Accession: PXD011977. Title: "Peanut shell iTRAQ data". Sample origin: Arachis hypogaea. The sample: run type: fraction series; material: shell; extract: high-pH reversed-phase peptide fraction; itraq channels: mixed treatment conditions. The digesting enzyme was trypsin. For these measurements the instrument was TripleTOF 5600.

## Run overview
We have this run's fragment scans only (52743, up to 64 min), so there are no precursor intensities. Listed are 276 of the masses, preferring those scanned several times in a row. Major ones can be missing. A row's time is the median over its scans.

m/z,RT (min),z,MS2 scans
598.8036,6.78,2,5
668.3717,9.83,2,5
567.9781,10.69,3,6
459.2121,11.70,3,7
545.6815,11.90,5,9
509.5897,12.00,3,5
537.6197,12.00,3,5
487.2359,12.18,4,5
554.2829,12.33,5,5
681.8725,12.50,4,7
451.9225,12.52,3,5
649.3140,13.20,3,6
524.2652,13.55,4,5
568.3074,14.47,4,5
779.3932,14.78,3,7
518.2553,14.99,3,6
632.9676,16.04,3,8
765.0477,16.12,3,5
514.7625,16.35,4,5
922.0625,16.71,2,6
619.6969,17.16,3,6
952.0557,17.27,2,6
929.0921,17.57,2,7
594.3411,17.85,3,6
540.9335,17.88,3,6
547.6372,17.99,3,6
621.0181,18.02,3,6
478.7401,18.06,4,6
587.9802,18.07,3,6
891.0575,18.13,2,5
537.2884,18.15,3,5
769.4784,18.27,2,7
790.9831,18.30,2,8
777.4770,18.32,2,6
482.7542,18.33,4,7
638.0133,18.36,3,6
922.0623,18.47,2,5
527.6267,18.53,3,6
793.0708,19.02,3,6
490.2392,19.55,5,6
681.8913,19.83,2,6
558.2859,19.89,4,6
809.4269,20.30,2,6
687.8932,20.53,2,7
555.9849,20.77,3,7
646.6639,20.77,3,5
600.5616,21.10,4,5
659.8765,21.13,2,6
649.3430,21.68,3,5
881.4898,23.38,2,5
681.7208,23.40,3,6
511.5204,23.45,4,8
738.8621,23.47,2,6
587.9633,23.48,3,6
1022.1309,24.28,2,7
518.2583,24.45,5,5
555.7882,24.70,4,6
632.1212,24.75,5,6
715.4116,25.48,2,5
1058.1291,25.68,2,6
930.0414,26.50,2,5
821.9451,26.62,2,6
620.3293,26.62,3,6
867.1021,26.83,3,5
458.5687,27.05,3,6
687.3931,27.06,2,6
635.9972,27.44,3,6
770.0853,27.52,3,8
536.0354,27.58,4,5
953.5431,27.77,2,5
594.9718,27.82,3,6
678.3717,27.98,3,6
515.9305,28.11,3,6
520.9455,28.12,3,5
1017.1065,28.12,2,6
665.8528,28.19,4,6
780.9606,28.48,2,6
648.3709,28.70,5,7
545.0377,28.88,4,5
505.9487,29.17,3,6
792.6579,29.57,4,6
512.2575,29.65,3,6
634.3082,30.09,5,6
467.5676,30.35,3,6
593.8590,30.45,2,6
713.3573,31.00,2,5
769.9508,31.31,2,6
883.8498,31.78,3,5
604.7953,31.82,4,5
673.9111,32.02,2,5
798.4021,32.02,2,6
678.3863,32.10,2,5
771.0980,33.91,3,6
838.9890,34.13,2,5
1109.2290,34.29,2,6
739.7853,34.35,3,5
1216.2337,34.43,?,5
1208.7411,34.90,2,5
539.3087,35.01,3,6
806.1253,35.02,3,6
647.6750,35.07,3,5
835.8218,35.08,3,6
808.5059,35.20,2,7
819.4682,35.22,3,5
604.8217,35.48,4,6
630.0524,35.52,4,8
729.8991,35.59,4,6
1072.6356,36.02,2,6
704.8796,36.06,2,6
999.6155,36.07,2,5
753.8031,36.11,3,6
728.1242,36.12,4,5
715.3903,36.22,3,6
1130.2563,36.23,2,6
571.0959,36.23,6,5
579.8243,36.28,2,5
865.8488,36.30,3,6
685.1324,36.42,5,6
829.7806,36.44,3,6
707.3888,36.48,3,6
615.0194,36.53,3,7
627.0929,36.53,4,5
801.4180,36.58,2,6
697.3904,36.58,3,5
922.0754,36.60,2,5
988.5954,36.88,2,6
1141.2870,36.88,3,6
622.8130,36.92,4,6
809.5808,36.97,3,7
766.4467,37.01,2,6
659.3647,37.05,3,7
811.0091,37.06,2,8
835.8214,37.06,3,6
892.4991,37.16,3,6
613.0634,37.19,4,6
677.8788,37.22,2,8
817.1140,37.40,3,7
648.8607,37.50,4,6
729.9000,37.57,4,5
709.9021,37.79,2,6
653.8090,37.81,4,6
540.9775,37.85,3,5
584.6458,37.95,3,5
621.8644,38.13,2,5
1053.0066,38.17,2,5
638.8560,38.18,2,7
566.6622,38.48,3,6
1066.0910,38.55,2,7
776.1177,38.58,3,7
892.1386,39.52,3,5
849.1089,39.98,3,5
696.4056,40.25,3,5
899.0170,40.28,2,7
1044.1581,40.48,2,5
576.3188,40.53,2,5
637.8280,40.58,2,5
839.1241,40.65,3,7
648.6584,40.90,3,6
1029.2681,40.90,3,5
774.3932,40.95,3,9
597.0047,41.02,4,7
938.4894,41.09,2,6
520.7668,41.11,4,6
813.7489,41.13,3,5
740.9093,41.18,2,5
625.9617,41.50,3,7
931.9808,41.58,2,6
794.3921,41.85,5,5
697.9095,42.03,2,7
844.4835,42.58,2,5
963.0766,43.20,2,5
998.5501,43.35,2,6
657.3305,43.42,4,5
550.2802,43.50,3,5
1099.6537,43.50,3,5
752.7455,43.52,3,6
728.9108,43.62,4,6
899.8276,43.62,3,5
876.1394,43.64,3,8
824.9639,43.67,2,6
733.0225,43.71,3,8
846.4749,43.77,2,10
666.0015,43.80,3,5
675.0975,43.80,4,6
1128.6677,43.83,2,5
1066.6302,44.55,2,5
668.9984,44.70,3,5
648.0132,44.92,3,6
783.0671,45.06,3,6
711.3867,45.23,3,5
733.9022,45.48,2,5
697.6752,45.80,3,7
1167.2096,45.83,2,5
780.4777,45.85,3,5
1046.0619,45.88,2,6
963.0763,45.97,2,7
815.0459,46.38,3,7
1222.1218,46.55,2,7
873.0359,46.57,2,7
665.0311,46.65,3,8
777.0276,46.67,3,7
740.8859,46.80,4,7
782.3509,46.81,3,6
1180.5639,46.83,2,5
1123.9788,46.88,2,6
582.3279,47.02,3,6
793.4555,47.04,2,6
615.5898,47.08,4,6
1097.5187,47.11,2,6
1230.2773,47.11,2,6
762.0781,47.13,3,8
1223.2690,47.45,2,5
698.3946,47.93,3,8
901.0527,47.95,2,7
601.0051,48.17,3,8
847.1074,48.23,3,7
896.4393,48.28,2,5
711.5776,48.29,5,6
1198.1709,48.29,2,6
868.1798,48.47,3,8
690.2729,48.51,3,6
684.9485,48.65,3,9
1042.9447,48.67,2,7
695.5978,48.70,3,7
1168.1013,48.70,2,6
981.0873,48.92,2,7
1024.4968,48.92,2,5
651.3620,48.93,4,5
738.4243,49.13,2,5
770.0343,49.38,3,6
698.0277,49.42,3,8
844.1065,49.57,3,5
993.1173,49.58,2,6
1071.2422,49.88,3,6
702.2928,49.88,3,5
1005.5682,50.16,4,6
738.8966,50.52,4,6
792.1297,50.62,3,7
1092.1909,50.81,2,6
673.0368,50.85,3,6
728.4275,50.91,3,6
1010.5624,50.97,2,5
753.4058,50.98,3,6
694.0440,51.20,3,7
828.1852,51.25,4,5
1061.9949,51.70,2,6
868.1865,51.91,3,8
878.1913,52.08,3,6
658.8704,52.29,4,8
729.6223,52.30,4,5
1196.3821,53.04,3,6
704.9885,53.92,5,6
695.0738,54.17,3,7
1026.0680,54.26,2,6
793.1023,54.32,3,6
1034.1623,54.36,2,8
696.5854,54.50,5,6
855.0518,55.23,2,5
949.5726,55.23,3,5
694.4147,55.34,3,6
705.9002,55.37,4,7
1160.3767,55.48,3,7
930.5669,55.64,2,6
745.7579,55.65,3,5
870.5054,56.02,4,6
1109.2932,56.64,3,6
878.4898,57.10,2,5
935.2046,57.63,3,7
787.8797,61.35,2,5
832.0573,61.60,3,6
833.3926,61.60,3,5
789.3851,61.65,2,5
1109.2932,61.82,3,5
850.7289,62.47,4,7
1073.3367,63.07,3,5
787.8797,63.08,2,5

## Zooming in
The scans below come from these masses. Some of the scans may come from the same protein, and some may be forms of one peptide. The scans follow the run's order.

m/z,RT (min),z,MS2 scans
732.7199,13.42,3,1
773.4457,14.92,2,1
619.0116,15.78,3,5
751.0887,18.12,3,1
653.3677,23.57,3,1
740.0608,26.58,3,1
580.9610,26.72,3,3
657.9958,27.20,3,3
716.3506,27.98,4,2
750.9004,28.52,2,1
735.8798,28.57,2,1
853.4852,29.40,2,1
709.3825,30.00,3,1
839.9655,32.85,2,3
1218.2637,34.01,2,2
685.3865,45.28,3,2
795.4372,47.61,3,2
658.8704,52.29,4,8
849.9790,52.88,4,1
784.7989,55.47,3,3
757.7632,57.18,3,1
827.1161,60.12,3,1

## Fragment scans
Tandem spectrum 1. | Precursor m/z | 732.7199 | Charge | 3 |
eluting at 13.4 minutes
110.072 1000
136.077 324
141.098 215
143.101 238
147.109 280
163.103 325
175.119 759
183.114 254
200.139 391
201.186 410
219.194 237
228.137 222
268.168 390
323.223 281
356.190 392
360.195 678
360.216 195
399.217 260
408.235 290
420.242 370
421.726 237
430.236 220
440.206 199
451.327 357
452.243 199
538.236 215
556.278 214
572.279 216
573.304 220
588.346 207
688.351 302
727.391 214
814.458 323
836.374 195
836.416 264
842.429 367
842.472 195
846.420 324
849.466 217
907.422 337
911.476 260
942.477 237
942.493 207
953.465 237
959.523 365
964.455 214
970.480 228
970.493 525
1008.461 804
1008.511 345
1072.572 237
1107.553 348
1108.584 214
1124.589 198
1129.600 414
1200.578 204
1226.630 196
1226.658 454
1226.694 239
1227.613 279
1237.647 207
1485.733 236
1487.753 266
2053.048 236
Putative peptide: [+304.2054]-DREHQPGLLEEYHLR - confident
Protein: MICOS complex subunit MIC60 (Ahy_B03g063449, A0A444ZX73)
Identified fragments:
110.072 1000 immonium H
136.077 324 immonium Y
141.098 215 ?
143.101 238 ?
147.109 280 ?
163.103 325 ?
175.119 759 y1
183.114 254 ?
200.139 391 ?
201.186 410 ?
219.194 237 ?
228.137 222 ?
268.168 390 int PGL
323.223 281 ?
356.190 392 ?
360.195 678 ?
360.216 195 ?
399.217 260 ?
408.235 290 y3-NH3
420.242 370 b1
421.726 237 b4++
430.236 220 ?
440.206 199 ?
451.327 357 ?
452.243 199 ?
538.236 215 ?
556.278 214 ?
572.279 216 ?
573.304 220 ?
588.346 207 ?
688.351 302 b3-NH3
727.391 214 ?
814.458 323 ?
836.374 195 ?
836.416 264 ?
842.429 367 b4
842.472 195 ?
846.420 324 y6
849.466 217 ?
907.422 337 ?
911.476 260 ?
942.477 237 y7-NH3
942.493 207 ?
953.465 237 b5-NH3
959.523 365 ?
964.455 214 ?
970.480 228 ?
970.493 525 b5
1008.461 804 ?
1008.511 345 ?
1072.572 237 y8
1107.553 348 b7-NH3
1108.584 214 ?
1124.589 198 b7
1129.600 414 y9
1200.578 204 ?
1226.630 196 ?
1226.658 454 y10
1226.694 239 ?
1227.613 279 ?
1237.647 207 b8
1485.733 236 ?
1487.753 266 ?
2053.048 236 ?

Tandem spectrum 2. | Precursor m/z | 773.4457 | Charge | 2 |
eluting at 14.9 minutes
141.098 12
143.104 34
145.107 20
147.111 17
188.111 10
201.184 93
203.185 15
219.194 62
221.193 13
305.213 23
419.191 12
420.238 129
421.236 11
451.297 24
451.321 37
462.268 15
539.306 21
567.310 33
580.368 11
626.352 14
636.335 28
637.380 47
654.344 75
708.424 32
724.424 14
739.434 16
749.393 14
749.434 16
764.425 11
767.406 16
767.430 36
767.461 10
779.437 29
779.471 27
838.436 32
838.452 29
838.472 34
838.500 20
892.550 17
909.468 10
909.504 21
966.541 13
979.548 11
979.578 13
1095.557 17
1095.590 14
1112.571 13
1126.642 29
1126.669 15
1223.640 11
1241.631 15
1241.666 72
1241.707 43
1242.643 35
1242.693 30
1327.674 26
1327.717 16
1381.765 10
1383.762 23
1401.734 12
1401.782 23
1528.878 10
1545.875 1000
Putative peptide: [+304.2054]-DFSIAAGEK[+304.2054] - confident
Protein: Plastocyanin (Ahy_B07g088157, A0A444YDW8)
Identified fragments:
141.098 12 ?
143.104 34 ?
145.107 20 ?
147.111 17 ?
188.111 10 ?
201.184 93 ?
203.185 15 ?
219.194 62 ?
221.193 13 ?
305.213 23 cleaved tag
419.191 12 ?
420.238 129 b1
421.236 11 ?
451.297 24 ?
451.321 37 y1
462.268 15 ?
539.306 21 a2
567.310 33 b2
580.368 11 y2
626.352 14 a3
636.335 28 b3-H2O
637.380 47 y3
654.344 75 b3
708.424 32 y4
724.424 14 ?
739.434 16 a4
749.393 14 ?
749.434 16 ?
764.425 11 p-H2O++
767.406 16 ?
767.430 36 b4
767.461 10 ?
779.437 29 ?
779.471 27 y5
838.436 32 ?
838.452 29 b5
838.472 34 ?
838.500 20 ?
892.550 17 y6
909.468 10 ?
909.504 21 b6
966.541 13 b7
979.548 11 ?
979.578 13 y7
1095.557 17 b8
1095.590 14 ?
1112.571 13 ?
1126.642 29 y8
1126.669 15 ?
1223.640 11 ?
1241.631 15 ?
1241.666 72 ?
1241.707 43 ?
1242.643 35 ?
1242.693 30 ?
1327.674 26 ?
1327.717 16 ?
1381.765 10 ?
1383.762 23 ?
1401.734 12 ?
1401.782 23 ?
1528.878 10 ?
1545.875 1000 p

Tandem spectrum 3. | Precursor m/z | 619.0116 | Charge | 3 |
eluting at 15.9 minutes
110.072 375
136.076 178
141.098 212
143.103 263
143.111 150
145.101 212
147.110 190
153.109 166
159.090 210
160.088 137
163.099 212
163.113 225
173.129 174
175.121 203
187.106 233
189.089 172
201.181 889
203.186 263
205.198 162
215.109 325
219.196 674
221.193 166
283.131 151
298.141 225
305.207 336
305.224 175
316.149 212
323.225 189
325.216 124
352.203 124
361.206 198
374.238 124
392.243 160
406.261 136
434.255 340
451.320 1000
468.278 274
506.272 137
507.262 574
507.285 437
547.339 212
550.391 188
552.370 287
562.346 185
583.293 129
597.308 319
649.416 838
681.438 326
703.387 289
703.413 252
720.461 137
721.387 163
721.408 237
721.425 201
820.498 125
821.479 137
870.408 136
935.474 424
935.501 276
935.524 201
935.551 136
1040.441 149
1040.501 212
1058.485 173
Putative peptide: [+304.2054]-SDITVDVTAPTK[+304.2054] - confident
Protein: a variant or close relative of MICOS complex subunit MIC60 (Ahy_B03g063449, A0A444ZX73)
Identified fragments:
110.072 375 ?
136.076 178 ?
141.098 212 ?
143.103 263 ?
143.111 150 ?
145.101 212 ?
147.110 190 ?
153.109 166 ?
159.090 210 ?
160.088 137 ?
163.099 212 ?
163.113 225 ?
173.129 174 ?
175.121 203 ?
187.106 233 ?
189.089 172 ?
201.181 889 ?
203.186 263 ?
205.198 162 ?
215.109 325 ?
219.196 674 ?
221.193 166 ?
283.131 151 ?
298.141 225 int TVD-H2O
305.207 336 ?
305.224 175 ?
316.149 212 int TVD
323.225 189 ?
325.216 124 y3++
352.203 124 ?
361.206 198 ?
374.238 124 ?
392.243 160 b1
406.261 136 ?
434.255 340 ?
451.320 1000 y1
468.278 274 ?
506.272 137 ?
507.262 574 b2
507.285 437 ?
547.339 212 ?
550.391 188 ?
552.370 287 y2
562.346 185 ?
583.293 129 ?
597.308 319 ?
649.416 838 y3
681.438 326 ?
703.387 289 b4-H2O
703.413 252 ?
720.461 137 y4
721.387 163 ?
721.408 237 b4
721.425 201 ?
820.498 125 ?
821.479 137 ?
870.408 136 ?
935.474 424 ?
935.501 276 b6
935.524 201 ?
935.551 136 ?
1040.441 149 ?
1040.501 212 ?
1058.485 173 ?

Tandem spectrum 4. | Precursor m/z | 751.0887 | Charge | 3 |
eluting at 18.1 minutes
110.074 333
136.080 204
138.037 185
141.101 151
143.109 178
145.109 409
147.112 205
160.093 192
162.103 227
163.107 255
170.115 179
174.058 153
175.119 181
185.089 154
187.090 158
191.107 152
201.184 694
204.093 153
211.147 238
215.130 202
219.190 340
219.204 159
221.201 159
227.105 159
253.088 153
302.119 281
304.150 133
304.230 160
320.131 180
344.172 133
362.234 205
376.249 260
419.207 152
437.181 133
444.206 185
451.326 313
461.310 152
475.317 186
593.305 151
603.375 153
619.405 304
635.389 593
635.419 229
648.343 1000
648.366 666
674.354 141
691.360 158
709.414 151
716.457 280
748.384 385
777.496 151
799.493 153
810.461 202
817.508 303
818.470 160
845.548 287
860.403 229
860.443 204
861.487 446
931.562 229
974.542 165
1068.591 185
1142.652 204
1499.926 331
Putative peptide: [+304.2054]-GNSQGLLESSEPLPSK[+304.2054] - probable
Protein: Lethal giant larvae (Lgl)-like C-terminal domain-containing protein (Ahy_B10g100368, A0A444WWA9)
Identified fragments:
110.074 333 ?
136.080 204 ?
138.037 185 ?
141.101 151 ?
143.109 178 ?
145.109 409 ?
147.112 205 ?
160.093 192 ?
162.103 227 ?
163.107 255 ?
170.115 179 ?
174.058 153 ?
175.119 181 ?
185.089 154 ?
187.090 158 ?
191.107 152 ?
201.184 694 ?
204.093 153 ?
211.147 238 ?
215.130 202 ?
219.190 340 ?
219.204 159 ?
221.201 159 ?
227.105 159 ?
253.088 153 ?
302.119 281 ?
304.150 133 ?
304.230 160 ?
320.131 180 ?
344.172 133 ?
362.234 205 b1
376.249 260 ?
419.207 152 ?
437.181 133 ?
444.206 185 ?
451.326 313 y1
461.310 152 ?
475.317 186 ?
593.305 151 ?
603.375 153 ?
619.405 304 ?
635.389 593 ?
635.419 229 ?
648.343 1000 ?
648.366 666 ?
674.354 141 b4-NH3
691.360 158 b4
709.414 151 ?
716.457 280 ?
748.384 385 b5
777.496 151 ?
799.493 153 ?
810.461 202 ?
817.508 303 ?
818.470 160 ?
845.548 287 y5
860.403 229 ?
860.443 204 ?
861.487 446 b6
931.562 229 ?
974.542 165 b7
1068.591 185 ?
1142.652 204 ?
1499.926 331 ?

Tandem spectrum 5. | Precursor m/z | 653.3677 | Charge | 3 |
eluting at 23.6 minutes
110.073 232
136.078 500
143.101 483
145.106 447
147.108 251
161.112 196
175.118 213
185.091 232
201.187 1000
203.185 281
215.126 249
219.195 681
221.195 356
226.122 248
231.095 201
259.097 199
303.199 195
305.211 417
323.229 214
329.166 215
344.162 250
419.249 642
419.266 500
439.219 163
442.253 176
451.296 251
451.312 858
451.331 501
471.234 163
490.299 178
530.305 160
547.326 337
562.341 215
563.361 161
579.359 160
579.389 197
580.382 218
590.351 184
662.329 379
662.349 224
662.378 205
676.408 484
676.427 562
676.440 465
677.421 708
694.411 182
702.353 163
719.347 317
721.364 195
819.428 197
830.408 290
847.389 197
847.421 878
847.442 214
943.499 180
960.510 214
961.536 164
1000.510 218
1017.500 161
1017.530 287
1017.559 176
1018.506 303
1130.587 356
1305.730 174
Putative peptide: not identified

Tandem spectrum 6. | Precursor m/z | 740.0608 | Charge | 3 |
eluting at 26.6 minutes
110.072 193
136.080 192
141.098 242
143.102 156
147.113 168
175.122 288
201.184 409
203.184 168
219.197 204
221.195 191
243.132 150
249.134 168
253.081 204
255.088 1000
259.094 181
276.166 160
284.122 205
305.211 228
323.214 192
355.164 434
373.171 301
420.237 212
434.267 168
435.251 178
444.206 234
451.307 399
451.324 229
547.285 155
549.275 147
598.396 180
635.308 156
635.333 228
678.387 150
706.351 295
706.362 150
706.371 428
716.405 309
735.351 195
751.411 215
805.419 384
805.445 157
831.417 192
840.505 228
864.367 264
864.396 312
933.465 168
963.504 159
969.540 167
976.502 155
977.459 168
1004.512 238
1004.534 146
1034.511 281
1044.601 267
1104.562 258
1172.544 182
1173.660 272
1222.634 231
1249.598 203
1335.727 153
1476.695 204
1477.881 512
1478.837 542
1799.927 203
Putative peptide: [+304.2054]-SENAVQANMELEFK[+304.2054] - probable
Protein: aconitate hydratase (Ahy_A08g039624, A0A445BWT0)
Identified fragments:
110.072 193 ?
136.080 192 ?
141.098 242 ?
143.102 156 ?
147.113 168 ?
175.122 288 ?
201.184 409 ?
203.184 168 ?
219.197 204 ?
221.195 191 ?
243.132 150 ?
249.134 168 ?
253.081 204 ?
255.088 1000 ?
259.094 181 ?
276.166 160 ?
284.122 205 ?
305.211 228 ?
323.214 192 ?
355.164 434 ?
373.171 301 ?
420.237 212 ?
434.267 168 ?
435.251 178 ?
444.206 234 ?
451.307 399 ?
451.324 229 y1
547.285 155 ?
549.275 147 ?
598.396 180 y2
635.308 156 ?
635.333 228 b3
678.387 150 ?
706.351 295 ?
706.362 150 ?
706.371 428 b4
716.405 309 ?
735.351 195 ?
751.411 215 ?
805.419 384 ?
805.445 157 b5
831.417 192 ?
840.505 228 y4
864.367 264 ?
864.396 312 ?
933.465 168 ?
963.504 159 ?
969.540 167 y5
976.502 155 ?
977.459 168 ?
1004.512 238 ?
1004.534 146 b7
1034.511 281 ?
1044.601 267 ?
1104.562 258 ?
1172.544 182 ?
1173.660 272 ?
1222.634 231 ?
1249.598 203 b9
1335.727 153 ?
1476.695 204 ?
1477.881 512 ?
1478.837 542 ?
1799.927 203 ?

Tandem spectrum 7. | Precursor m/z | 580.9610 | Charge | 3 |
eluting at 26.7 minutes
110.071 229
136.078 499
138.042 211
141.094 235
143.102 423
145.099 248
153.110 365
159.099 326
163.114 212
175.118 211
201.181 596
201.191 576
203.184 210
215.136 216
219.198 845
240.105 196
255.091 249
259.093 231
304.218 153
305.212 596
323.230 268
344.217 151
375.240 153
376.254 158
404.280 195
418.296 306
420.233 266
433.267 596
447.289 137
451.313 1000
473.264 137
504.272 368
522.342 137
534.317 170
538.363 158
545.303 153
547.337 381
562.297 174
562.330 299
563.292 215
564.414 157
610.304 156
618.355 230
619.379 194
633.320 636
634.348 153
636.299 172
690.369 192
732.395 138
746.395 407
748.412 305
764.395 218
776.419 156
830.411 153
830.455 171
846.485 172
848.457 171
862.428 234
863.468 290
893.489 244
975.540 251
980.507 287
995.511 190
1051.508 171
Putative peptide: [+304.2054]-QEQASFIEEISR - confident
Protein: EndoU domain-containing protein (Ahy_A01g003060, A0A445ESH5)
Identified fragments:
110.071 229 ?
136.078 499 ?
138.042 211 ?
141.094 235 ?
143.102 423 ?
145.099 248 ?
153.110 365 ?
159.099 326 ?
163.114 212 ?
175.118 211 y1
201.181 596 ?
201.191 576 ?
203.184 210 ?
215.136 216 ?
219.198 845 ?
240.105 196 ?
255.091 249 ?
259.093 231 ?
304.218 153 ?
305.212 596 cleaved tag
323.230 268 ?
344.217 151 ?
375.240 153 y3
376.254 158 ?
404.280 195 ?
418.296 306 ?
420.233 266 ?
433.267 596 b1
447.289 137 ?
451.313 1000 ?
473.264 137 ?
504.272 368 y4
522.342 137 ?
534.317 170 a2
538.363 158 ?
545.303 153 ?
547.337 381 ?
562.297 174 ?
562.330 299 ?
563.292 215 ?
564.414 157 ?
610.304 156 ?
618.355 230 ?
619.379 194 ?
633.320 636 y5
634.348 153 ?
636.299 172 ?
690.369 192 b3
732.395 138 ?
746.395 407 y6
748.412 305 ?
764.395 218 ?
776.419 156 ?
830.411 153 ?
830.455 171 ?
846.485 172 ?
848.457 171 b5
862.428 234 ?
863.468 290 ?
893.489 244 y7
975.540 251 ?
980.507 287 y8
995.511 190 b6
1051.508 171 ?

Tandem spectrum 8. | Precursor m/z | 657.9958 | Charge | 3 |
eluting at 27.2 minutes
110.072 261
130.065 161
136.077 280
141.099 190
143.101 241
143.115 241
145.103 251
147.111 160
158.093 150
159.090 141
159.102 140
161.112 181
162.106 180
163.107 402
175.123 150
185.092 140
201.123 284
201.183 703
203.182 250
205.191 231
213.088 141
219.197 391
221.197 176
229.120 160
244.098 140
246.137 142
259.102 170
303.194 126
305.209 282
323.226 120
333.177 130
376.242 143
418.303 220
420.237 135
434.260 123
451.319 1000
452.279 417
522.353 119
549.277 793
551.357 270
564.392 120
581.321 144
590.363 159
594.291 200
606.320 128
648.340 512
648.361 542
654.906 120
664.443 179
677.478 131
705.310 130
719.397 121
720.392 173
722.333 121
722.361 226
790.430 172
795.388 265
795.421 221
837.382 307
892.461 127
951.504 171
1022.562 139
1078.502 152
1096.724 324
Putative peptide: [+304.2054]-EDVFVGAIDQGTSSSR - confident
Protein: glycerol kinase (Ahy_B09g095669, A0A444XFP2)
Identified fragments:
110.072 261 ?
130.065 161 ?
136.077 280 ?
141.099 190 ?
143.101 241 ?
143.115 241 ?
145.103 251 ?
147.111 160 ?
158.093 150 y1-NH3
159.090 141 ?
159.102 140 ?
161.112 181 ?
162.106 180 ?
163.107 402 ?
175.123 150 y1
185.092 140 ?
201.123 284 ?
201.183 703 ?
203.182 250 ?
205.191 231 ?
213.088 141 ?
219.197 391 ?
221.197 176 ?
229.120 160 ?
244.098 140 ?
246.137 142 ?
259.102 170 ?
303.194 126 ?
305.209 282 ?
323.226 120 ?
333.177 130 ?
376.242 143 ?
418.303 220 ?
420.237 135 ?
434.260 123 b1
451.319 1000 ?
452.279 417 ?
522.353 119 ?
549.277 793 b2
551.357 270 ?
564.392 120 ?
581.321 144 ?
590.363 159 ?
594.291 200 y6
606.320 128 ?
648.340 512 ?
648.361 542 b3
654.906 120 ?
664.443 179 ?
677.478 131 ?
705.310 130 y7-NH3
719.397 121 ?
720.392 173 ?
722.333 121 y7
722.361 226 ?
790.430 172 ?
795.388 265 ?
795.421 221 b4
837.382 307 y8
892.461 127 ?
951.504 171 b6
1022.562 139 b7
1078.502 152 y11
1096.724 324 ?

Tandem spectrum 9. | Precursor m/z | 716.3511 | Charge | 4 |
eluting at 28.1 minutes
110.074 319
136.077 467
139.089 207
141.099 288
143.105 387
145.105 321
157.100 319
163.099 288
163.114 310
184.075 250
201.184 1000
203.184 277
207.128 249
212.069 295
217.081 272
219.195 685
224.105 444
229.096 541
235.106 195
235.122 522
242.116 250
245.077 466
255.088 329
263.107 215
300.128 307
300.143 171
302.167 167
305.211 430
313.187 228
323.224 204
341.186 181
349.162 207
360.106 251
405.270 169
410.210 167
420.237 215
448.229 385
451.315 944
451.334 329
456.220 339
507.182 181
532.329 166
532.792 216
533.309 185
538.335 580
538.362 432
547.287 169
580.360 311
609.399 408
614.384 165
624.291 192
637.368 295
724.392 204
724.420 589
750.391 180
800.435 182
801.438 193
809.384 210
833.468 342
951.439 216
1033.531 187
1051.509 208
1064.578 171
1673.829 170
Putative peptide: NNAGFPHNVVFDEDEIPSGVDASK[+304.2054] - probable
Protein: Plastocyanin (Ahy_B07g088157, A0A444YDW8)
Identified fragments:
110.074 319 immonium H
136.077 467 ?
139.089 207 ?
141.099 288 ?
143.105 387 ?
145.105 321 ?
157.100 319 ?
163.099 288 ?
163.114 310 ?
184.075 250 ?
201.184 1000 ?
203.184 277 ?
207.128 249 ?
212.069 295 b2-NH3
217.081 272 ?
219.195 685 ?
224.105 444 ?
229.096 541 b2
235.106 195 ?
235.122 522 ?
242.116 250 ?
245.077 466 ?
255.088 329 ?
263.107 215 ?
300.128 307 b3
300.143 171 ?
302.167 167 ?
305.211 430 cleaved tag
313.187 228 int NVV
323.224 204 ?
341.186 181 ?
349.162 207 int PHN
360.106 251 ?
405.270 169 ?
410.210 167 ?
420.237 215 ?
448.229 385 int PHNV
451.315 944 y1
451.334 329 ?
456.220 339 ?
507.182 181 ?
532.329 166 ?
532.792 216 y8++
533.309 185 ?
538.335 580 ?
538.362 432 ?
547.287 169 ?
580.360 311 ?
609.399 408 y3
614.384 165 ?
624.291 192 ?
637.368 295 ?
724.392 204 ?
724.420 589 y4
750.391 180 ?
800.435 182 ?
801.438 193 ?
809.384 210 ?
833.468 342 ?
951.439 216 b9
1033.531 187 ?
1051.509 208 ?
1064.578 171 y8
1673.829 170 ?

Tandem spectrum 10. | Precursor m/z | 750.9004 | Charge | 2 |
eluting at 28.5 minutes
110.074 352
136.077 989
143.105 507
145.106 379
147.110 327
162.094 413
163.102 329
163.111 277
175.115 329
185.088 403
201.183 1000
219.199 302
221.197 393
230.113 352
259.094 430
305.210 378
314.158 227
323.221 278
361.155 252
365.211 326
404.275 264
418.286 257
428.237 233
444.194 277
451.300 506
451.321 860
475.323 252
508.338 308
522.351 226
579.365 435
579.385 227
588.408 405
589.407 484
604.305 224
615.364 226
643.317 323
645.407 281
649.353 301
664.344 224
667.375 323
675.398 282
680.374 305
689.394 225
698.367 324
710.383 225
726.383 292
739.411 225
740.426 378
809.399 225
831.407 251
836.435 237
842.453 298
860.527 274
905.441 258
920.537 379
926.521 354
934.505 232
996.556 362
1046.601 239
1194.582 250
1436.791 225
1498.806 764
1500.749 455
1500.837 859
Putative peptide: TQMTLWSMAK[+304.2054] - probable
Protein: Alpha-galactosidase (Ahy_A03g010637, A0A445DN10)
Identified fragments:
110.074 352 ?
136.077 989 ?
143.105 507 ?
145.106 379 ?
147.110 327 ?
162.094 413 ?
163.102 329 ?
163.111 277 ?
175.115 329 ?
185.088 403 ?
201.183 1000 ?
219.199 302 ?
221.197 393 ?
230.113 352 b2
259.094 430 ?
305.210 378 ?
314.158 227 ?
323.221 278 ?
361.155 252 b3
365.211 326 ?
404.275 264 ?
418.286 257 ?
428.237 233 ?
444.194 277 b4-H2O
451.300 506 ?
451.321 860 y1
475.323 252 ?
508.338 308 ?
522.351 226 y2
579.365 435 ?
579.385 227 ?
588.408 405 ?
589.407 484 ?
604.305 224 ?
615.364 226 ?
643.317 323 ?
645.407 281 ?
649.353 301 ?
664.344 224 ?
667.375 323 ?
675.398 282 ?
680.374 305 ?
689.394 225 ?
698.367 324 ?
710.383 225 ?
726.383 292 ?
739.411 225 ?
740.426 378 y4
809.399 225 ?
831.407 251 ?
836.435 237 ?
842.453 298 ?
860.527 274 ?
905.441 258 ?
920.537 379 ?
926.521 354 y5
934.505 232 ?
996.556 362 ?
1046.601 239 ?
1194.582 250 ?
1436.791 225 ?
1498.806 764 ?
1500.749 455 ?
1500.837 859 ?

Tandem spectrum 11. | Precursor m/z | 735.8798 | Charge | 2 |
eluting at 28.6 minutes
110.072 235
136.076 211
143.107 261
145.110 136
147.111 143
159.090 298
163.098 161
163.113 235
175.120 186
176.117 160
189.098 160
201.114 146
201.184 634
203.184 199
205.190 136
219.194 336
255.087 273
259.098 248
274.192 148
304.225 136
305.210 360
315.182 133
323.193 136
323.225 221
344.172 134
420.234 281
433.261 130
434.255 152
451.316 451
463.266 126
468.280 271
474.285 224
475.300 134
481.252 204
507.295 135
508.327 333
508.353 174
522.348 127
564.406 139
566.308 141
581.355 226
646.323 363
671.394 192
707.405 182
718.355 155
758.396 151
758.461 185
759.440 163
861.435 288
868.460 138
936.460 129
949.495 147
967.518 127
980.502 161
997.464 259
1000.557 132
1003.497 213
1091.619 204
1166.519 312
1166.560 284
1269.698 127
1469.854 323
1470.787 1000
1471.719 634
Putative peptide: [+304.2054]-YIEDGDLWR - unlikely
Protein: DHHA1 domain-containing protein (Ahy_A05g022605, A0A445D101), if the peptide is right
Identified fragments:
110.072 235 ?
136.076 211 immonium Y
143.107 261 ?
145.110 136 ?
147.111 143 ?
159.090 298 immonium W
163.098 161 ?
163.113 235 ?
175.120 186 y1
176.117 160 ?
189.098 160 ?
201.114 146 ?
201.184 634 ?
203.184 199 ?
205.190 136 ?
219.194 336 ?
255.087 273 ?
259.098 248 ?
274.192 148 ?
304.225 136 ?
305.210 360 ?
315.182 133 ?
323.193 136 ?
323.225 221 ?
344.172 134 y2-NH3
420.234 281 ?
433.261 130 ?
434.255 152 ?
451.316 451 ?
463.266 126 ?
468.280 271 b1
474.285 224 y3
475.300 134 ?
481.252 204 ?
507.295 135 ?
508.327 333 ?
508.353 174 ?
522.348 127 ?
564.406 139 ?
566.308 141 ?
581.355 226 b2
646.323 363 y5
671.394 192 ?
707.405 182 ?
718.355 155 ?
758.396 151 ?
758.461 185 ?
759.440 163 ?
861.435 288 ?
868.460 138 ?
936.460 129 ?
949.495 147 ?
967.518 127 ?
980.502 161 ?
997.464 259 b6
1000.557 132 ?
1003.497 213 y8
1091.619 204 ?
1166.519 312 ?
1166.560 284 ?
1269.698 127 ?
1469.854 323 ?
1470.787 1000 ?
1471.719 634 ?

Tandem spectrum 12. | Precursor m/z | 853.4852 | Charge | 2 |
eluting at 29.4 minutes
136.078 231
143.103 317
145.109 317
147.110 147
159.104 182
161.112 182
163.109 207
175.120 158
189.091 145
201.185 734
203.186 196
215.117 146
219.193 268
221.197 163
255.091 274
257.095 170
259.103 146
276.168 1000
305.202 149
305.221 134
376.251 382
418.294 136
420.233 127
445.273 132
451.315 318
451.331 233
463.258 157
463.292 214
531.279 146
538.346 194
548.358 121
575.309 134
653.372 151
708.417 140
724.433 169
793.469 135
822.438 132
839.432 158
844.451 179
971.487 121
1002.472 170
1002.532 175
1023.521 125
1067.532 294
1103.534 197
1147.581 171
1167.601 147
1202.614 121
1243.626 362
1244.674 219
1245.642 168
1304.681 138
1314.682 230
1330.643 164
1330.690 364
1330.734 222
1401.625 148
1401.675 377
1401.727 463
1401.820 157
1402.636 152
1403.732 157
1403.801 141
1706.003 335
Putative peptide: [+304.2054]-ASPLSELEIADTR - probable
Protein: Uncharacterized protein (Ahy_B06g080629, A0A444YIJ8)
Identified fragments:
136.078 231 ?
143.103 317 ?
145.109 317 ?
147.110 147 ?
159.104 182 ?
161.112 182 ?
163.109 207 ?
175.120 158 y1
189.091 145 ?
201.185 734 ?
203.186 196 ?
215.117 146 ?
219.193 268 ?
221.197 163 ?
255.091 274 ?
257.095 170 ?
259.103 146 ?
276.168 1000 y2
305.202 149 ?
305.221 134 ?
376.251 382 b1
418.294 136 ?
420.233 127 ?
445.273 132 b2-H2O
451.315 318 ?
451.331 233 ?
463.258 157 ?
463.292 214 ?
531.279 146 ?
538.346 194 ?
548.358 121 ?
575.309 134 ?
653.372 151 ?
708.417 140 ?
724.433 169 ?
793.469 135 ?
822.438 132 ?
839.432 158 ?
844.451 179 ?
971.487 121 ?
1002.472 170 ?
1002.532 175 ?
1023.521 125 ?
1067.532 294 ?
1103.534 197 ?
1147.581 171 ?
1167.601 147 ?
1202.614 121 ?
1243.626 362 ?
1244.674 219 ?
1245.642 168 ?
1304.681 138 ?
1314.682 230 ?
1330.643 164 ?
1330.690 364 y12
1330.734 222 ?
1401.625 148 ?
1401.675 377 ?
1401.727 463 ?
1401.820 157 ?
1402.636 152 ?
1403.732 157 ?
1403.801 141 ?
1706.003 335 ?

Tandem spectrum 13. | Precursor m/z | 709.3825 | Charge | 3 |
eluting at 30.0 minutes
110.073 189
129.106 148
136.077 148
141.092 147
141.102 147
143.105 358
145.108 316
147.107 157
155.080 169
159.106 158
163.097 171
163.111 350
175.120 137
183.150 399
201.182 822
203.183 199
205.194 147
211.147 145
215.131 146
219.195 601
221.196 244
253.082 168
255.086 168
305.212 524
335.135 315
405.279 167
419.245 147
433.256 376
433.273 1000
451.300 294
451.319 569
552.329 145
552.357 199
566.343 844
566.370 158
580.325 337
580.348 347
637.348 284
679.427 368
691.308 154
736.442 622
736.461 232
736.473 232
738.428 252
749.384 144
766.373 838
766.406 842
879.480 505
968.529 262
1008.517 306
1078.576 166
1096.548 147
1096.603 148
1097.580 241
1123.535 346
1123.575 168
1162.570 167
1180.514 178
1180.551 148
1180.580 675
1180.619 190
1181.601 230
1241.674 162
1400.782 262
Putative peptide: [+304.2054]-QFGEIEDGPLGIDK[+304.2054] - confident
Protein: RRM domain-containing protein (Ahy_A07g031546, A0A445C4D6)
Identified fragments:
110.073 189 ?
129.106 148 ?
136.077 148 ?
141.092 147 ?
141.102 147 ?
143.105 358 ?
145.108 316 ?
147.107 157 ?
155.080 169 ?
159.106 158 ?
163.097 171 ?
163.111 350 ?
175.120 137 ?
183.150 399 ?
201.182 822 ?
203.183 199 ?
205.194 147 ?
211.147 145 ?
215.131 146 ?
219.195 601 ?
221.196 244 ?
253.082 168 ?
255.086 168 ?
305.212 524 cleaved tag
335.135 315 ?
405.279 167 a1
419.245 147 ?
433.256 376 ?
433.273 1000 b1
451.300 294 ?
451.319 569 y1
552.329 145 ?
552.357 199 ?
566.343 844 y2
566.370 158 ?
580.325 337 ?
580.348 347 b2
637.348 284 ?
679.427 368 y3
691.308 154 ?
736.442 622 y4
736.461 232 ?
736.473 232 ?
738.428 252 ?
749.384 144 b4-NH3
766.373 838 ?
766.406 842 b4
879.480 505 b5
968.529 262 ?
1008.517 306 b6
1078.576 166 ?
1096.548 147 ?
1096.603 148 ?
1097.580 241 ?
1123.535 346 ?
1123.575 168 b7
1162.570 167 b8-H2O
1180.514 178 ?
1180.551 148 ?
1180.580 675 b8
1180.619 190 ?
1181.601 230 ?
1241.674 162 ?
1400.782 262 ?

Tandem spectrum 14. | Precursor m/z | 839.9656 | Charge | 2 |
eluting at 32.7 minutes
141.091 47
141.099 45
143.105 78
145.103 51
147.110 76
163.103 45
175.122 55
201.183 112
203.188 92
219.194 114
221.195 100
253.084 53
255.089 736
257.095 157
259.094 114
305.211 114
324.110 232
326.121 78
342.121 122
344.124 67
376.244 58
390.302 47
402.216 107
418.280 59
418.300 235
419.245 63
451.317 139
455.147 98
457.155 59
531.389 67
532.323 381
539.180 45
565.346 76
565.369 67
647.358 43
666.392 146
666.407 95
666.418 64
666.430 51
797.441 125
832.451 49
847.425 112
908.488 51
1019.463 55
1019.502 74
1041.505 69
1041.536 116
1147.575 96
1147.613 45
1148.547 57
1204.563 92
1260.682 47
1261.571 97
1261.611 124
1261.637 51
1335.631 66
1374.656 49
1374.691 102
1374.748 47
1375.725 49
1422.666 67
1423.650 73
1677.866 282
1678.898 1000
Putative peptide: [+304.2054]-IIEGDAEDLPFR - confident
Protein: 2-methyl-6-phytylbenzoquinone methyltranferase 2 (mpbqmt-2, G3F837)
Identified fragments:
141.091 47 ?
141.099 45 ?
143.105 78 ?
145.103 51 ?
147.110 76 ?
163.103 45 ?
175.122 55 y1
201.183 112 ?
203.188 92 ?
219.194 114 ?
221.195 100 ?
253.084 53 ?
255.089 736 ?
257.095 157 ?
259.094 114 ?
305.211 114 ?
324.110 232 ?
326.121 78 ?
342.121 122 ?
344.124 67 ?
376.244 58 ?
390.302 47 a1
402.216 107 y3-NH3
418.280 59 ?
418.300 235 b1
419.245 63 y3
451.317 139 ?
455.147 98 ?
457.155 59 ?
531.389 67 b2
532.323 381 y4
539.180 45 ?
565.346 76 ?
565.369 67 ?
647.358 43 y5
666.392 146 ?
666.407 95 ?
666.418 64 ?
666.430 51 ?
797.441 125 ?
832.451 49 ?
847.425 112 y7
908.488 51 ?
1019.463 55 y9
1019.502 74 ?
1041.505 69 ?
1041.536 116 ?
1147.575 96 b8
1147.613 45 ?
1148.547 57 y10
1204.563 92 ?
1260.682 47 b9
1261.571 97 ?
1261.611 124 y11
1261.637 51 ?
1335.631 66 ?
1374.656 49 ?
1374.691 102 ?
1374.748 47 ?
1375.725 49 ?
1422.666 67 ?
1423.650 73 ?
1677.866 282 ?
1678.898 1000 p

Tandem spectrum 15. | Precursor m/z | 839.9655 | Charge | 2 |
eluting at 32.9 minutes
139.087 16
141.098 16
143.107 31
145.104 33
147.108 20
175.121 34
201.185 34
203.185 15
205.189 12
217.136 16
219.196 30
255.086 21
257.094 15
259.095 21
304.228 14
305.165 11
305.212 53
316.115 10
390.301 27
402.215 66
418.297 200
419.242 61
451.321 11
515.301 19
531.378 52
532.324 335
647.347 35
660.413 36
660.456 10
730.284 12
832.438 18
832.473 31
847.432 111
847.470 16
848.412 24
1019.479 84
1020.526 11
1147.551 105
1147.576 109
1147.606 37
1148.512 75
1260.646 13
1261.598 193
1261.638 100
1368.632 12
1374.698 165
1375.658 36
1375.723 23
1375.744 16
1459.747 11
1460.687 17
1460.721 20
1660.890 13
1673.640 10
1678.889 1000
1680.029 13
The same precursor as scan 14 and at about the same time. The peaks in common include scan 14's b8, y1, y3, y4, y5, y7, y9 and y11.
Putative peptide: [+304.2054]-IIEGDAEDLPFR - confident
Protein: 2-methyl-6-phytylbenzoquinone methyltranferase 2 (mpbqmt-2, G3F837)
Identified fragments:
139.087 16 ?
141.098 16 ?
143.107 31 ?
145.104 33 ?
147.108 20 ?
175.121 34 y1
201.185 34 ?
203.185 15 ?
205.189 12 ?
217.136 16 ?
219.196 30 ?
255.086 21 ?
257.094 15 ?
259.095 21 ?
304.228 14 ?
305.165 11 y2-NH3
305.212 53 cleaved tag
316.115 10 int DAE
390.301 27 a1
402.215 66 y3-NH3
418.297 200 b1
419.242 61 y3
451.321 11 ?
515.301 19 y4-NH3
531.378 52 b2
532.324 335 y4
647.347 35 y5
660.413 36 b3
660.456 10 ?
730.284 12 ?
832.438 18 ?
832.473 31 b5
847.432 111 y7
847.470 16 ?
848.412 24 ?
1019.479 84 y9
1020.526 11 ?
1147.551 105 ?
1147.576 109 b8
1147.606 37 ?
1148.512 75 y10
1260.646 13 b9
1261.598 193 y11
1261.638 100 ?
1368.632 12 ?
1374.698 165 ?
1375.658 36 ?
1375.723 23 ?
1375.744 16 ?
1459.747 11 ?
1460.687 17 ?
1460.721 20 ?
1660.890 13 ?
1673.640 10 ?
1678.889 1000 p
1680.029 13 ?

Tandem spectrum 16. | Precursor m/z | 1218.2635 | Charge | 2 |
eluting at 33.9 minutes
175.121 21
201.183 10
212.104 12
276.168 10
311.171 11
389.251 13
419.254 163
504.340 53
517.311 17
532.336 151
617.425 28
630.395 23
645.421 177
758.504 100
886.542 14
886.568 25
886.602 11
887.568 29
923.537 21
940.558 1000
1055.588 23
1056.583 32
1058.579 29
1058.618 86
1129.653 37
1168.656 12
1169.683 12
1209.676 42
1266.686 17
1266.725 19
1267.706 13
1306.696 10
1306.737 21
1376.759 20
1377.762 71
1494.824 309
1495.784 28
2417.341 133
Putative peptide: no reliable match

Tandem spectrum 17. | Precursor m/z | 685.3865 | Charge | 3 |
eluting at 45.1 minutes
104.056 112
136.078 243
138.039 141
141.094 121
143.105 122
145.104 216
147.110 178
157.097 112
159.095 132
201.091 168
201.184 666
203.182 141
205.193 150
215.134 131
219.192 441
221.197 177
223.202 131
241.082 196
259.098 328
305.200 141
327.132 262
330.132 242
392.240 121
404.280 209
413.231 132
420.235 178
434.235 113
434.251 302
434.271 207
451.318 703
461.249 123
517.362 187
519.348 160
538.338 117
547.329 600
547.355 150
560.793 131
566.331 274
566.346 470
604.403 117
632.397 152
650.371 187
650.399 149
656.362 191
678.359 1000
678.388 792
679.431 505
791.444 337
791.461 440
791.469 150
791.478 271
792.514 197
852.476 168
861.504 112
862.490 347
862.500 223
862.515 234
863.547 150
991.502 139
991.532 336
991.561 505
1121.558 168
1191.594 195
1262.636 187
Putative peptide: [+304.2054]-ELMLAEEAALLDK[+304.2054] - confident
Protein: MICOS complex subunit MIC60 (Ahy_B03g063449, A0A444ZX73)
Identified fragments:
104.056 112 immonium M
136.078 243 ?
138.039 141 ?
141.094 121 ?
143.105 122 ?
145.104 216 ?
147.110 178 ?
157.097 112 ?
159.095 132 ?
201.091 168 ?
201.184 666 ?
203.182 141 ?
205.193 150 ?
215.134 131 ?
219.192 441 ?
221.197 177 ?
223.202 131 ?
241.082 196 ?
259.098 328 ?
305.200 141 ?
327.132 262 ?
330.132 242 int AEE
392.240 121 ?
404.280 209 ?
413.231 132 ?
420.235 178 ?
434.235 113 ?
434.251 302 b1
434.271 207 ?
451.318 703 y1
461.249 123 ?
517.362 187 ?
519.348 160 a2
538.338 117 ?
547.329 600 b2
547.355 150 ?
560.793 131 ?
566.331 274 ?
566.346 470 y2
604.403 117 ?
632.397 152 ?
650.371 187 ?
650.399 149 ?
656.362 191 ?
678.359 1000 ?
678.388 792 b3
679.431 505 y3
791.444 337 ?
791.461 440 b4
791.469 150 ?
791.478 271 ?
792.514 197 y4
852.476 168 ?
861.504 112 ?
862.490 347 ?
862.500 223 b5
862.515 234 ?
863.547 150 y5
991.502 139 ?
991.532 336 b6
991.561 505 ?
1121.558 168 ?
1191.594 195 ?
1262.636 187 b9

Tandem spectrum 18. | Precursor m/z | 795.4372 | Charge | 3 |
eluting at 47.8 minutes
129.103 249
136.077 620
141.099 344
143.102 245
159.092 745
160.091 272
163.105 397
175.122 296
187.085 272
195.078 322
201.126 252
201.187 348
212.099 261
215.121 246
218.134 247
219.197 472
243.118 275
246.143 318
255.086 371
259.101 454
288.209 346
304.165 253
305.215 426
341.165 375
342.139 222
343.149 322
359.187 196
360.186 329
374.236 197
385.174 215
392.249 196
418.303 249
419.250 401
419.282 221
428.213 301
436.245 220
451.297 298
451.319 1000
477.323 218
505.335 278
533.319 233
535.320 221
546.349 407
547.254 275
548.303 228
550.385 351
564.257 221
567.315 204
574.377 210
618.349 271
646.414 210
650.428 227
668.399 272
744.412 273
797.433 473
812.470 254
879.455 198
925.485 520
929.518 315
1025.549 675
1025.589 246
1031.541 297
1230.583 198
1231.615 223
Putative peptide: [+304.2054]-SLYEQYAAWGVDFVK[+304.2054] - confident
Protein: Alpha-galactosidase (Ahy_A03g010637, A0A445DN10)
Identified fragments:
129.103 249 ?
136.077 620 immonium Y
141.099 344 ?
143.102 245 ?
159.092 745 immonium W
160.091 272 ?
163.105 397 ?
175.122 296 ?
187.085 272 ?
195.078 322 ?
201.126 252 ?
201.187 348 ?
212.099 261 ?
215.121 246 ?
218.134 247 ?
219.197 472 ?
243.118 275 ?
246.143 318 ?
255.086 371 ?
259.101 454 ?
288.209 346 ?
304.165 253 ?
305.215 426 cleaved tag
341.165 375 ?
342.139 222 ?
343.149 322 ?
359.187 196 ?
360.186 329 ?
374.236 197 ?
385.174 215 ?
392.249 196 b1
418.303 249 ?
419.250 401 ?
419.282 221 ?
428.213 301 ?
436.245 220 ?
451.297 298 ?
451.319 1000 y1
477.323 218 ?
505.335 278 b2
533.319 233 ?
535.320 221 ?
546.349 407 ?
547.254 275 ?
548.303 228 ?
550.385 351 y2
564.257 221 ?
567.315 204 ?
574.377 210 ?
618.349 271 ?
646.414 210 ?
650.428 227 ?
668.399 272 b3
744.412 273 ?
797.433 473 b4
812.470 254 y4
879.455 198 ?
925.485 520 b5
929.518 315 ?
1025.549 675 ?
1025.589 246 ?
1031.541 297 ?
1230.583 198 ?
1231.615 223 ?

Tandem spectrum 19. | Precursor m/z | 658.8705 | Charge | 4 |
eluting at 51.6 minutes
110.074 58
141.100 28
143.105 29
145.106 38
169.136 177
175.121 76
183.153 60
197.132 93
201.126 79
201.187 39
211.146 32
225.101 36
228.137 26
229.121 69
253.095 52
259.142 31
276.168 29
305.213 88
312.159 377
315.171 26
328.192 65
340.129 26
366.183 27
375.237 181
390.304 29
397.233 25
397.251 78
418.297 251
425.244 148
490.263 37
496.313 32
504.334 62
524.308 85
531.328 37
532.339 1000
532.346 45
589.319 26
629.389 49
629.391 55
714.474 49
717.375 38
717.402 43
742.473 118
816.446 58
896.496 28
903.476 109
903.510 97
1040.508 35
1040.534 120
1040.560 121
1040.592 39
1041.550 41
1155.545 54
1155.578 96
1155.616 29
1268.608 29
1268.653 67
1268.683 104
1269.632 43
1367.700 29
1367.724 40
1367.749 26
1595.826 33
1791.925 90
Putative peptide: [+304.2054]-INPLVPVDLVIDHSVQVDVTR - confident
Protein: aconitate hydratase (Ahy_A08g039624, A0A445BWT0)
Identified fragments:
110.074 58 immonium H
141.100 28 ?
143.105 29 ?
145.106 38 ?
169.136 177 ?
175.121 76 y1
183.153 60 ?
197.132 93 ?
201.126 79 ?
201.187 39 ?
211.146 32 int PL
225.101 36 ?
228.137 26 ?
229.121 69 ?
253.095 52 int DH
259.142 31 y2-NH3
276.168 29 y2
305.213 88 cleaved tag
312.159 377 ?
315.171 26 ?
328.192 65 ?
340.129 26 ?
366.183 27 ?
375.237 181 y3
390.304 29 a1
397.233 25 ?
397.251 78 ?
418.297 251 b1
425.244 148 ?
490.263 37 y4
496.313 32 ?
504.334 62 ?
524.308 85 int PVDLV
531.328 37 ?
532.339 1000 b2
532.346 45 ?
589.319 26 y5
629.389 49 ?
629.391 55 b3
714.474 49 ?
717.375 38 ?
717.402 43 y6
742.473 118 b4
816.446 58 y7
896.496 28 y16++
903.476 109 y8
903.510 97 ?
1040.508 35 ?
1040.534 120 ?
1040.560 121 y9
1040.592 39 ?
1041.550 41 ?
1155.545 54 ?
1155.578 96 y10
1155.616 29 ?
1268.608 29 ?
1268.653 67 y11
1268.683 104 ?
1269.632 43 ?
1367.700 29 ?
1367.724 40 y12
1367.749 26 ?
1595.826 33 y14
1791.925 90 y16

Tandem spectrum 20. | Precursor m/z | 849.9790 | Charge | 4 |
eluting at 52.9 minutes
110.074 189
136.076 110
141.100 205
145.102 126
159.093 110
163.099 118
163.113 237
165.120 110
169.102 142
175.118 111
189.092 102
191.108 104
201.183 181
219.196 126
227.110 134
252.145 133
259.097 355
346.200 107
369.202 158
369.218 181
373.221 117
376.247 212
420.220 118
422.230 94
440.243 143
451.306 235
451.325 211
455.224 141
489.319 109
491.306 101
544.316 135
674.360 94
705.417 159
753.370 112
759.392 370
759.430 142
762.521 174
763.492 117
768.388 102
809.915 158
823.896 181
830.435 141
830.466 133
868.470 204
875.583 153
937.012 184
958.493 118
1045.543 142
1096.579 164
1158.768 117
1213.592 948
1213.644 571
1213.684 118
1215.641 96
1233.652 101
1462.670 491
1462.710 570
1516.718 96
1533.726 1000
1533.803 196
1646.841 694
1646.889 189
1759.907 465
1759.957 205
Putative peptide: [+304.2054]-AISEYVEHNDAILLVVIPASQAPEISASR - confident
Protein: dynamin GTPase (Ahy_B01g056286, A0A445AYL0)
Identified fragments:
110.074 189 immonium H
136.076 110 immonium Y
141.100 205 ?
145.102 126 ?
159.093 110 ?
163.099 118 ?
163.113 237 ?
165.120 110 ?
169.102 142 ?
175.118 111 y1
189.092 102 ?
191.108 104 ?
201.183 181 ?
219.196 126 ?
227.110 134 ?
252.145 133 ?
259.097 355 ?
346.200 107 ?
369.202 158 ?
369.218 181 ?
373.221 117 ?
376.247 212 b1
420.220 118 y4
422.230 94 ?
440.243 143 ?
451.306 235 ?
451.325 211 ?
455.224 141 int PASQA
489.319 109 ?
491.306 101 ?
544.316 135 ?
674.360 94 ?
705.417 159 b4
753.370 112 ?
759.392 370 y7
759.430 142 ?
762.521 174 ?
763.492 117 ?
768.388 102 ?
809.915 158 ?
823.896 181 ?
830.435 141 y8
830.466 133 ?
868.470 204 b5
875.583 153 ?
937.012 184 b14++
958.493 118 y9
1045.543 142 y10
1096.579 164 b7
1158.768 117 ?
1213.592 948 ?
1213.644 571 ?
1213.684 118 ?
1215.641 96 y23++
1233.652 101 b8
1462.670 491 ?
1462.710 570 b10
1516.718 96 b11-NH3
1533.726 1000 b11
1533.803 196 ?
1646.841 694 b12
1646.889 189 ?
1759.907 465 b13
1759.957 205 ?

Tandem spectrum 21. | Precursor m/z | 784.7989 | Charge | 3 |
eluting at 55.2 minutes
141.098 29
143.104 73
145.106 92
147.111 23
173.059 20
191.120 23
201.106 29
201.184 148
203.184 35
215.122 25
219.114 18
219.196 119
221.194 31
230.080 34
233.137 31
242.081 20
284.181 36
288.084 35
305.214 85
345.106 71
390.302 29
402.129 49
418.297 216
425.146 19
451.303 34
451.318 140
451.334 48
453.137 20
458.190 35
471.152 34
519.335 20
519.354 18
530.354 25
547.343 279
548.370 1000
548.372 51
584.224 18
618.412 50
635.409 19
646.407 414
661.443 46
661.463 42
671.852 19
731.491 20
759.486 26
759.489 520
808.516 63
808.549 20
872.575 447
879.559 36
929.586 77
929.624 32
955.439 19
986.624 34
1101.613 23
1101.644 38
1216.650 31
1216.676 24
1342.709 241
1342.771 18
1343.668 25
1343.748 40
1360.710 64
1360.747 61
Putative peptide: [+304.2054]-IEVLLGGDDGSLAFIPK[+304.2054] - confident
Protein: Plastocyanin (Ahy_B07g088157, A0A444YDW8)
Identified fragments:
141.098 29 ?
143.104 73 ?
145.106 92 ?
147.111 23 ?
173.059 20 ?
191.120 23 int AF-CO
201.106 29 ?
201.184 148 ?
203.184 35 ?
215.122 25 ?
219.114 18 int AF
219.196 119 ?
221.194 31 ?
230.080 34 ?
233.137 31 ?
242.081 20 ?
284.181 36 ?
288.084 35 int GDD
305.214 85 cleaved tag
345.106 71 int GGDD
390.302 29 a1
402.129 49 ?
418.297 216 b1
425.146 19 ?
451.303 34 ?
451.318 140 y1
451.334 48 ?
453.137 20 ?
458.190 35 ?
471.152 34 ?
519.335 20 a2
519.354 18 ?
530.354 25 ?
547.343 279 b2
548.370 1000 y2
548.372 51 ?
584.224 18 ?
618.412 50 a3
635.409 19 ?
646.407 414 b3
661.443 46 ?
661.463 42 y3
671.852 19 ?
731.491 20 a4
759.486 26 ?
759.489 520 b4
808.516 63 y4
808.549 20 ?
872.575 447 b5
879.559 36 y5
929.586 77 b6
929.624 32 ?
955.439 19 ?
986.624 34 b7
1101.613 23 ?
1101.644 38 b8
1216.650 31 ?
1216.676 24 b9
1342.709 241 b11-H2O
1342.771 18 ?
1343.668 25 ?
1343.748 40 ?
1360.710 64 b11
1360.747 61 ?

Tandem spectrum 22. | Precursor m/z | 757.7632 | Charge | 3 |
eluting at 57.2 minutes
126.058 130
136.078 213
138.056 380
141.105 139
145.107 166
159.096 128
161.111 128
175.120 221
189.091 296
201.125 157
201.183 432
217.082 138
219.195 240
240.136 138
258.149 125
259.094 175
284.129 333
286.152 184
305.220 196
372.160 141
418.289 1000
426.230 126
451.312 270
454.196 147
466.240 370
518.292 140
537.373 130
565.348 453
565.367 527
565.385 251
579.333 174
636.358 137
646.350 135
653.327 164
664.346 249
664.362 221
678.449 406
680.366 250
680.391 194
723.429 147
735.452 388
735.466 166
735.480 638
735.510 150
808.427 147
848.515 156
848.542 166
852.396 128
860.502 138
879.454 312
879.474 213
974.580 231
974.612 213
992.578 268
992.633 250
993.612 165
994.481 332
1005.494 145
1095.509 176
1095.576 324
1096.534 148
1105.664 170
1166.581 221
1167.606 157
Putative peptide: [+304.2054]-LFIGLSGLATDAQTLYQR - confident
Protein: Proteasome subunit beta (Ahy_A05g022541, A0A445D0T6)
Identified fragments:
126.058 130 ?
136.078 213 immonium Y
138.056 380 ?
141.105 139 ?
145.107 166 ?
159.096 128 ?
161.111 128 ?
175.120 221 y1
189.091 296 ?
201.125 157 ?
201.183 432 ?
217.082 138 ?
219.195 240 ?
240.136 138 ?
258.149 125 ?
259.094 175 ?
284.129 333 ?
286.152 184 y2-NH3
305.220 196 ?
372.160 141 ?
418.289 1000 b1
426.230 126 ?
451.312 270 ?
454.196 147 ?
466.240 370 y3
518.292 140 ?
537.373 130 a2
565.348 453 ?
565.367 527 b2
565.385 251 ?
579.333 174 y4
636.358 137 ?
646.350 135 ?
653.327 164 ?
664.346 249 ?
664.362 221 ?
678.449 406 b3
680.366 250 y5
680.391 194 ?
723.429 147 ?
735.452 388 ?
735.466 166 b4
735.480 638 ?
735.510 150 ?
808.427 147 y6
848.515 156 ?
848.542 166 b5
852.396 128 ?
860.502 138 ?
879.454 312 ?
879.474 213 y7
974.580 231 ?
974.612 213 b7-H2O
992.578 268 ?
992.633 250 ?
993.612 165 ?
994.481 332 y8
1005.494 145 ?
1095.509 176 ?
1095.576 324 ?
1096.534 148 ?
1105.664 170 ?
1166.581 221 y10
1167.606 157 ?

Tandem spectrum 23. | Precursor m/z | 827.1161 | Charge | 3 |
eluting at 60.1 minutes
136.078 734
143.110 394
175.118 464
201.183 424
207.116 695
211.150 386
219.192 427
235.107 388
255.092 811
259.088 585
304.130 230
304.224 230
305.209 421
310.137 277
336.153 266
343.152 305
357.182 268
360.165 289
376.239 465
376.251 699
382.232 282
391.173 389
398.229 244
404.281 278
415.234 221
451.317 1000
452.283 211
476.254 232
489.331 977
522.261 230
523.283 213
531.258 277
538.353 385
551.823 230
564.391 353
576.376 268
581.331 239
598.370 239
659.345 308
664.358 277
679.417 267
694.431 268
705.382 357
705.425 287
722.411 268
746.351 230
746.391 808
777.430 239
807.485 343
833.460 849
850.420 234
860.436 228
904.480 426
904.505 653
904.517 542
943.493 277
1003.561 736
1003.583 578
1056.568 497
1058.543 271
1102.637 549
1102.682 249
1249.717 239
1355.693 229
Putative peptide: [+304.2054]-AISEQAVVFLQSYANSISFT - probable
Protein: MICOS complex subunit MIC60 (Ahy_B03g063449, A0A444ZX73)
Identified fragments:
136.078 734 immonium Y
143.110 394 ?
175.118 464 ?
201.183 424 ?
207.116 695 ?
211.150 386 ?
219.192 427 ?
235.107 388 ?
255.092 811 ?
259.088 585 ?
304.130 230 ?
304.224 230 ?
305.209 421 ?
310.137 277 ?
336.153 266 y3-H2O
343.152 305 ?
357.182 268 ?
360.165 289 ?
376.239 465 ?
376.251 699 b1
382.232 282 ?
391.173 389 ?
398.229 244 ?
404.281 278 ?
415.234 221 ?
451.317 1000 ?
452.283 211 ?
476.254 232 int FLQS
489.331 977 b2
522.261 230 ?
523.283 213 ?
531.258 277 ?
538.353 385 ?
551.823 230 ?
564.391 353 ?
576.376 268 b3
581.331 239 ?
598.370 239 ?
659.345 308 ?
664.358 277 ?
679.417 267 ?
694.431 268 ?
705.382 357 ?
705.425 287 ?
722.411 268 ?
746.351 230 ?
746.391 808 ?
777.430 239 ?
807.485 343 ?
833.460 849 b5
850.420 234 ?
860.436 228 ?
904.480 426 ?
904.505 653 b6
904.517 542 ?
943.493 277 ?
1003.561 736 ?
1003.583 578 b7
1056.568 497 ?
1058.543 271 ?
1102.637 549 b8
1102.682 249 ?
1249.717 239 b9
1355.693 229 ?

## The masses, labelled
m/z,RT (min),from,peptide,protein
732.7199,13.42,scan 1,[+304.2054]-DREHQPGLLEEYHLR,MICOS complex subunit MIC60 (A0A444ZX73)
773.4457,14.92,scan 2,[+304.2054]-DFSIAAGEK[+304.2054],Plastocyanin (A0A444YDW8)
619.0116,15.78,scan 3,[+304.2054]-SDITVDVTAPTK[+304.2054],a variant or close relative of MICOS complex subunit MIC60 (A0A444ZX73)
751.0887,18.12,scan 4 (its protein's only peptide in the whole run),[+304.2054]-GNSQGLLESSEPLPSK[+304.2054],Lethal giant larvae (Lgl)-like C-terminal domain-containing protein (A0A444WWA9) (rests on one peptide)
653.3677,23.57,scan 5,not assigned,-
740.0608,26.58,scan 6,[+304.2054]-SENAVQANMELEFK[+304.2054],aconitate hydratase (A0A445BWT0)
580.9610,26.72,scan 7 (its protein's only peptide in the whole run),[+304.2054]-QEQASFIEEISR,EndoU domain-containing protein (A0A445ESH5) (rests on one peptide)
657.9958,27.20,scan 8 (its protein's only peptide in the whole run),[+304.2054]-EDVFVGAIDQGTSSSR,glycerol kinase (A0A444XFP2) (rests on one peptide)
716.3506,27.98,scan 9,NNAGFPHNVVFDEDEIPSGVDASK[+304.2054],Plastocyanin (A0A444YDW8)
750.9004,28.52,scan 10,TQMTLWSMAK[+304.2054],Alpha-galactosidase (A0A445DN10)
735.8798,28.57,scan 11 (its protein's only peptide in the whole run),[+304.2054]-YIEDGDLWR (only a guess),"DHHA1 domain-containing protein (A0A445D101), if the peptide is right (rests on one peptide)"
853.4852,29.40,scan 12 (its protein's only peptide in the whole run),[+304.2054]-ASPLSELEIADTR,Uncharacterized protein (A0A444YIJ8) (rests on one peptide)
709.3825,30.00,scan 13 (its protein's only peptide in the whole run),[+304.2054]-QFGEIEDGPLGIDK[+304.2054],RRM domain-containing protein (A0A445C4D6) (rests on one peptide)
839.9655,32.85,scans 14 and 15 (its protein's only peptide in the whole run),[+304.2054]-IIEGDAEDLPFR,mpbqmt-2 (rests on one peptide)
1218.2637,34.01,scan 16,not assigned,-
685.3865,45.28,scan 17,[+304.2054]-ELMLAEEAALLDK[+304.2054],MICOS complex subunit MIC60 (A0A444ZX73)
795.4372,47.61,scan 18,[+304.2054]-SLYEQYAAWGVDFVK[+304.2054],Alpha-galactosidase (A0A445DN10)
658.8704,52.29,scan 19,[+304.2054]-INPLVPVDLVIDHSVQVDVTR,aconitate hydratase (A0A445BWT0)
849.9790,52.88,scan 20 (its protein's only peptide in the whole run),[+304.2054]-AISEYVEHNDAILLVVIPASQAPEISASR,dynamin GTPase (A0A445AYL0) (rests on one peptide)
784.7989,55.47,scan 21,[+304.2054]-IEVLLGGDDGSLAFIPK[+304.2054],Plastocyanin (A0A444YDW8)
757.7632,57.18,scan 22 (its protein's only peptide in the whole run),[+304.2054]-LFIGLSGLATDAQTLYQR,Proteasome subunit beta (A0A445D0T6) (rests on one peptide)
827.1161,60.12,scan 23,[+304.2054]-AISEQAVVFLQSYANSISFT,MICOS complex subunit MIC60 (A0A444ZX73)

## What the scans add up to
- Scans 1, 3, 17 and 23: 4 peptides of MICOS complex subunit MIC60 (Ahy_B03g063449, A0A444ZX73) or of its close relatives.
- Scans 2, 9 and 21: 3 peptides of Plastocyanin (Ahy_B07g088157, A0A444YDW8). These scans cover residues 72-97 and 102-125 of its 170 residues.
- Scans 6 and 19: 2 peptides of aconitate hydratase (Ahy_A08g039624, A0A445BWT0). These scans cover residues 211-245 of its 1001 residues.
- Scans 10 and 18: 2 peptides of Alpha-galactosidase (Ahy_A03g010637, A0A445DN10). These scans cover residues 207-221 and 346-355 of its 645 residues.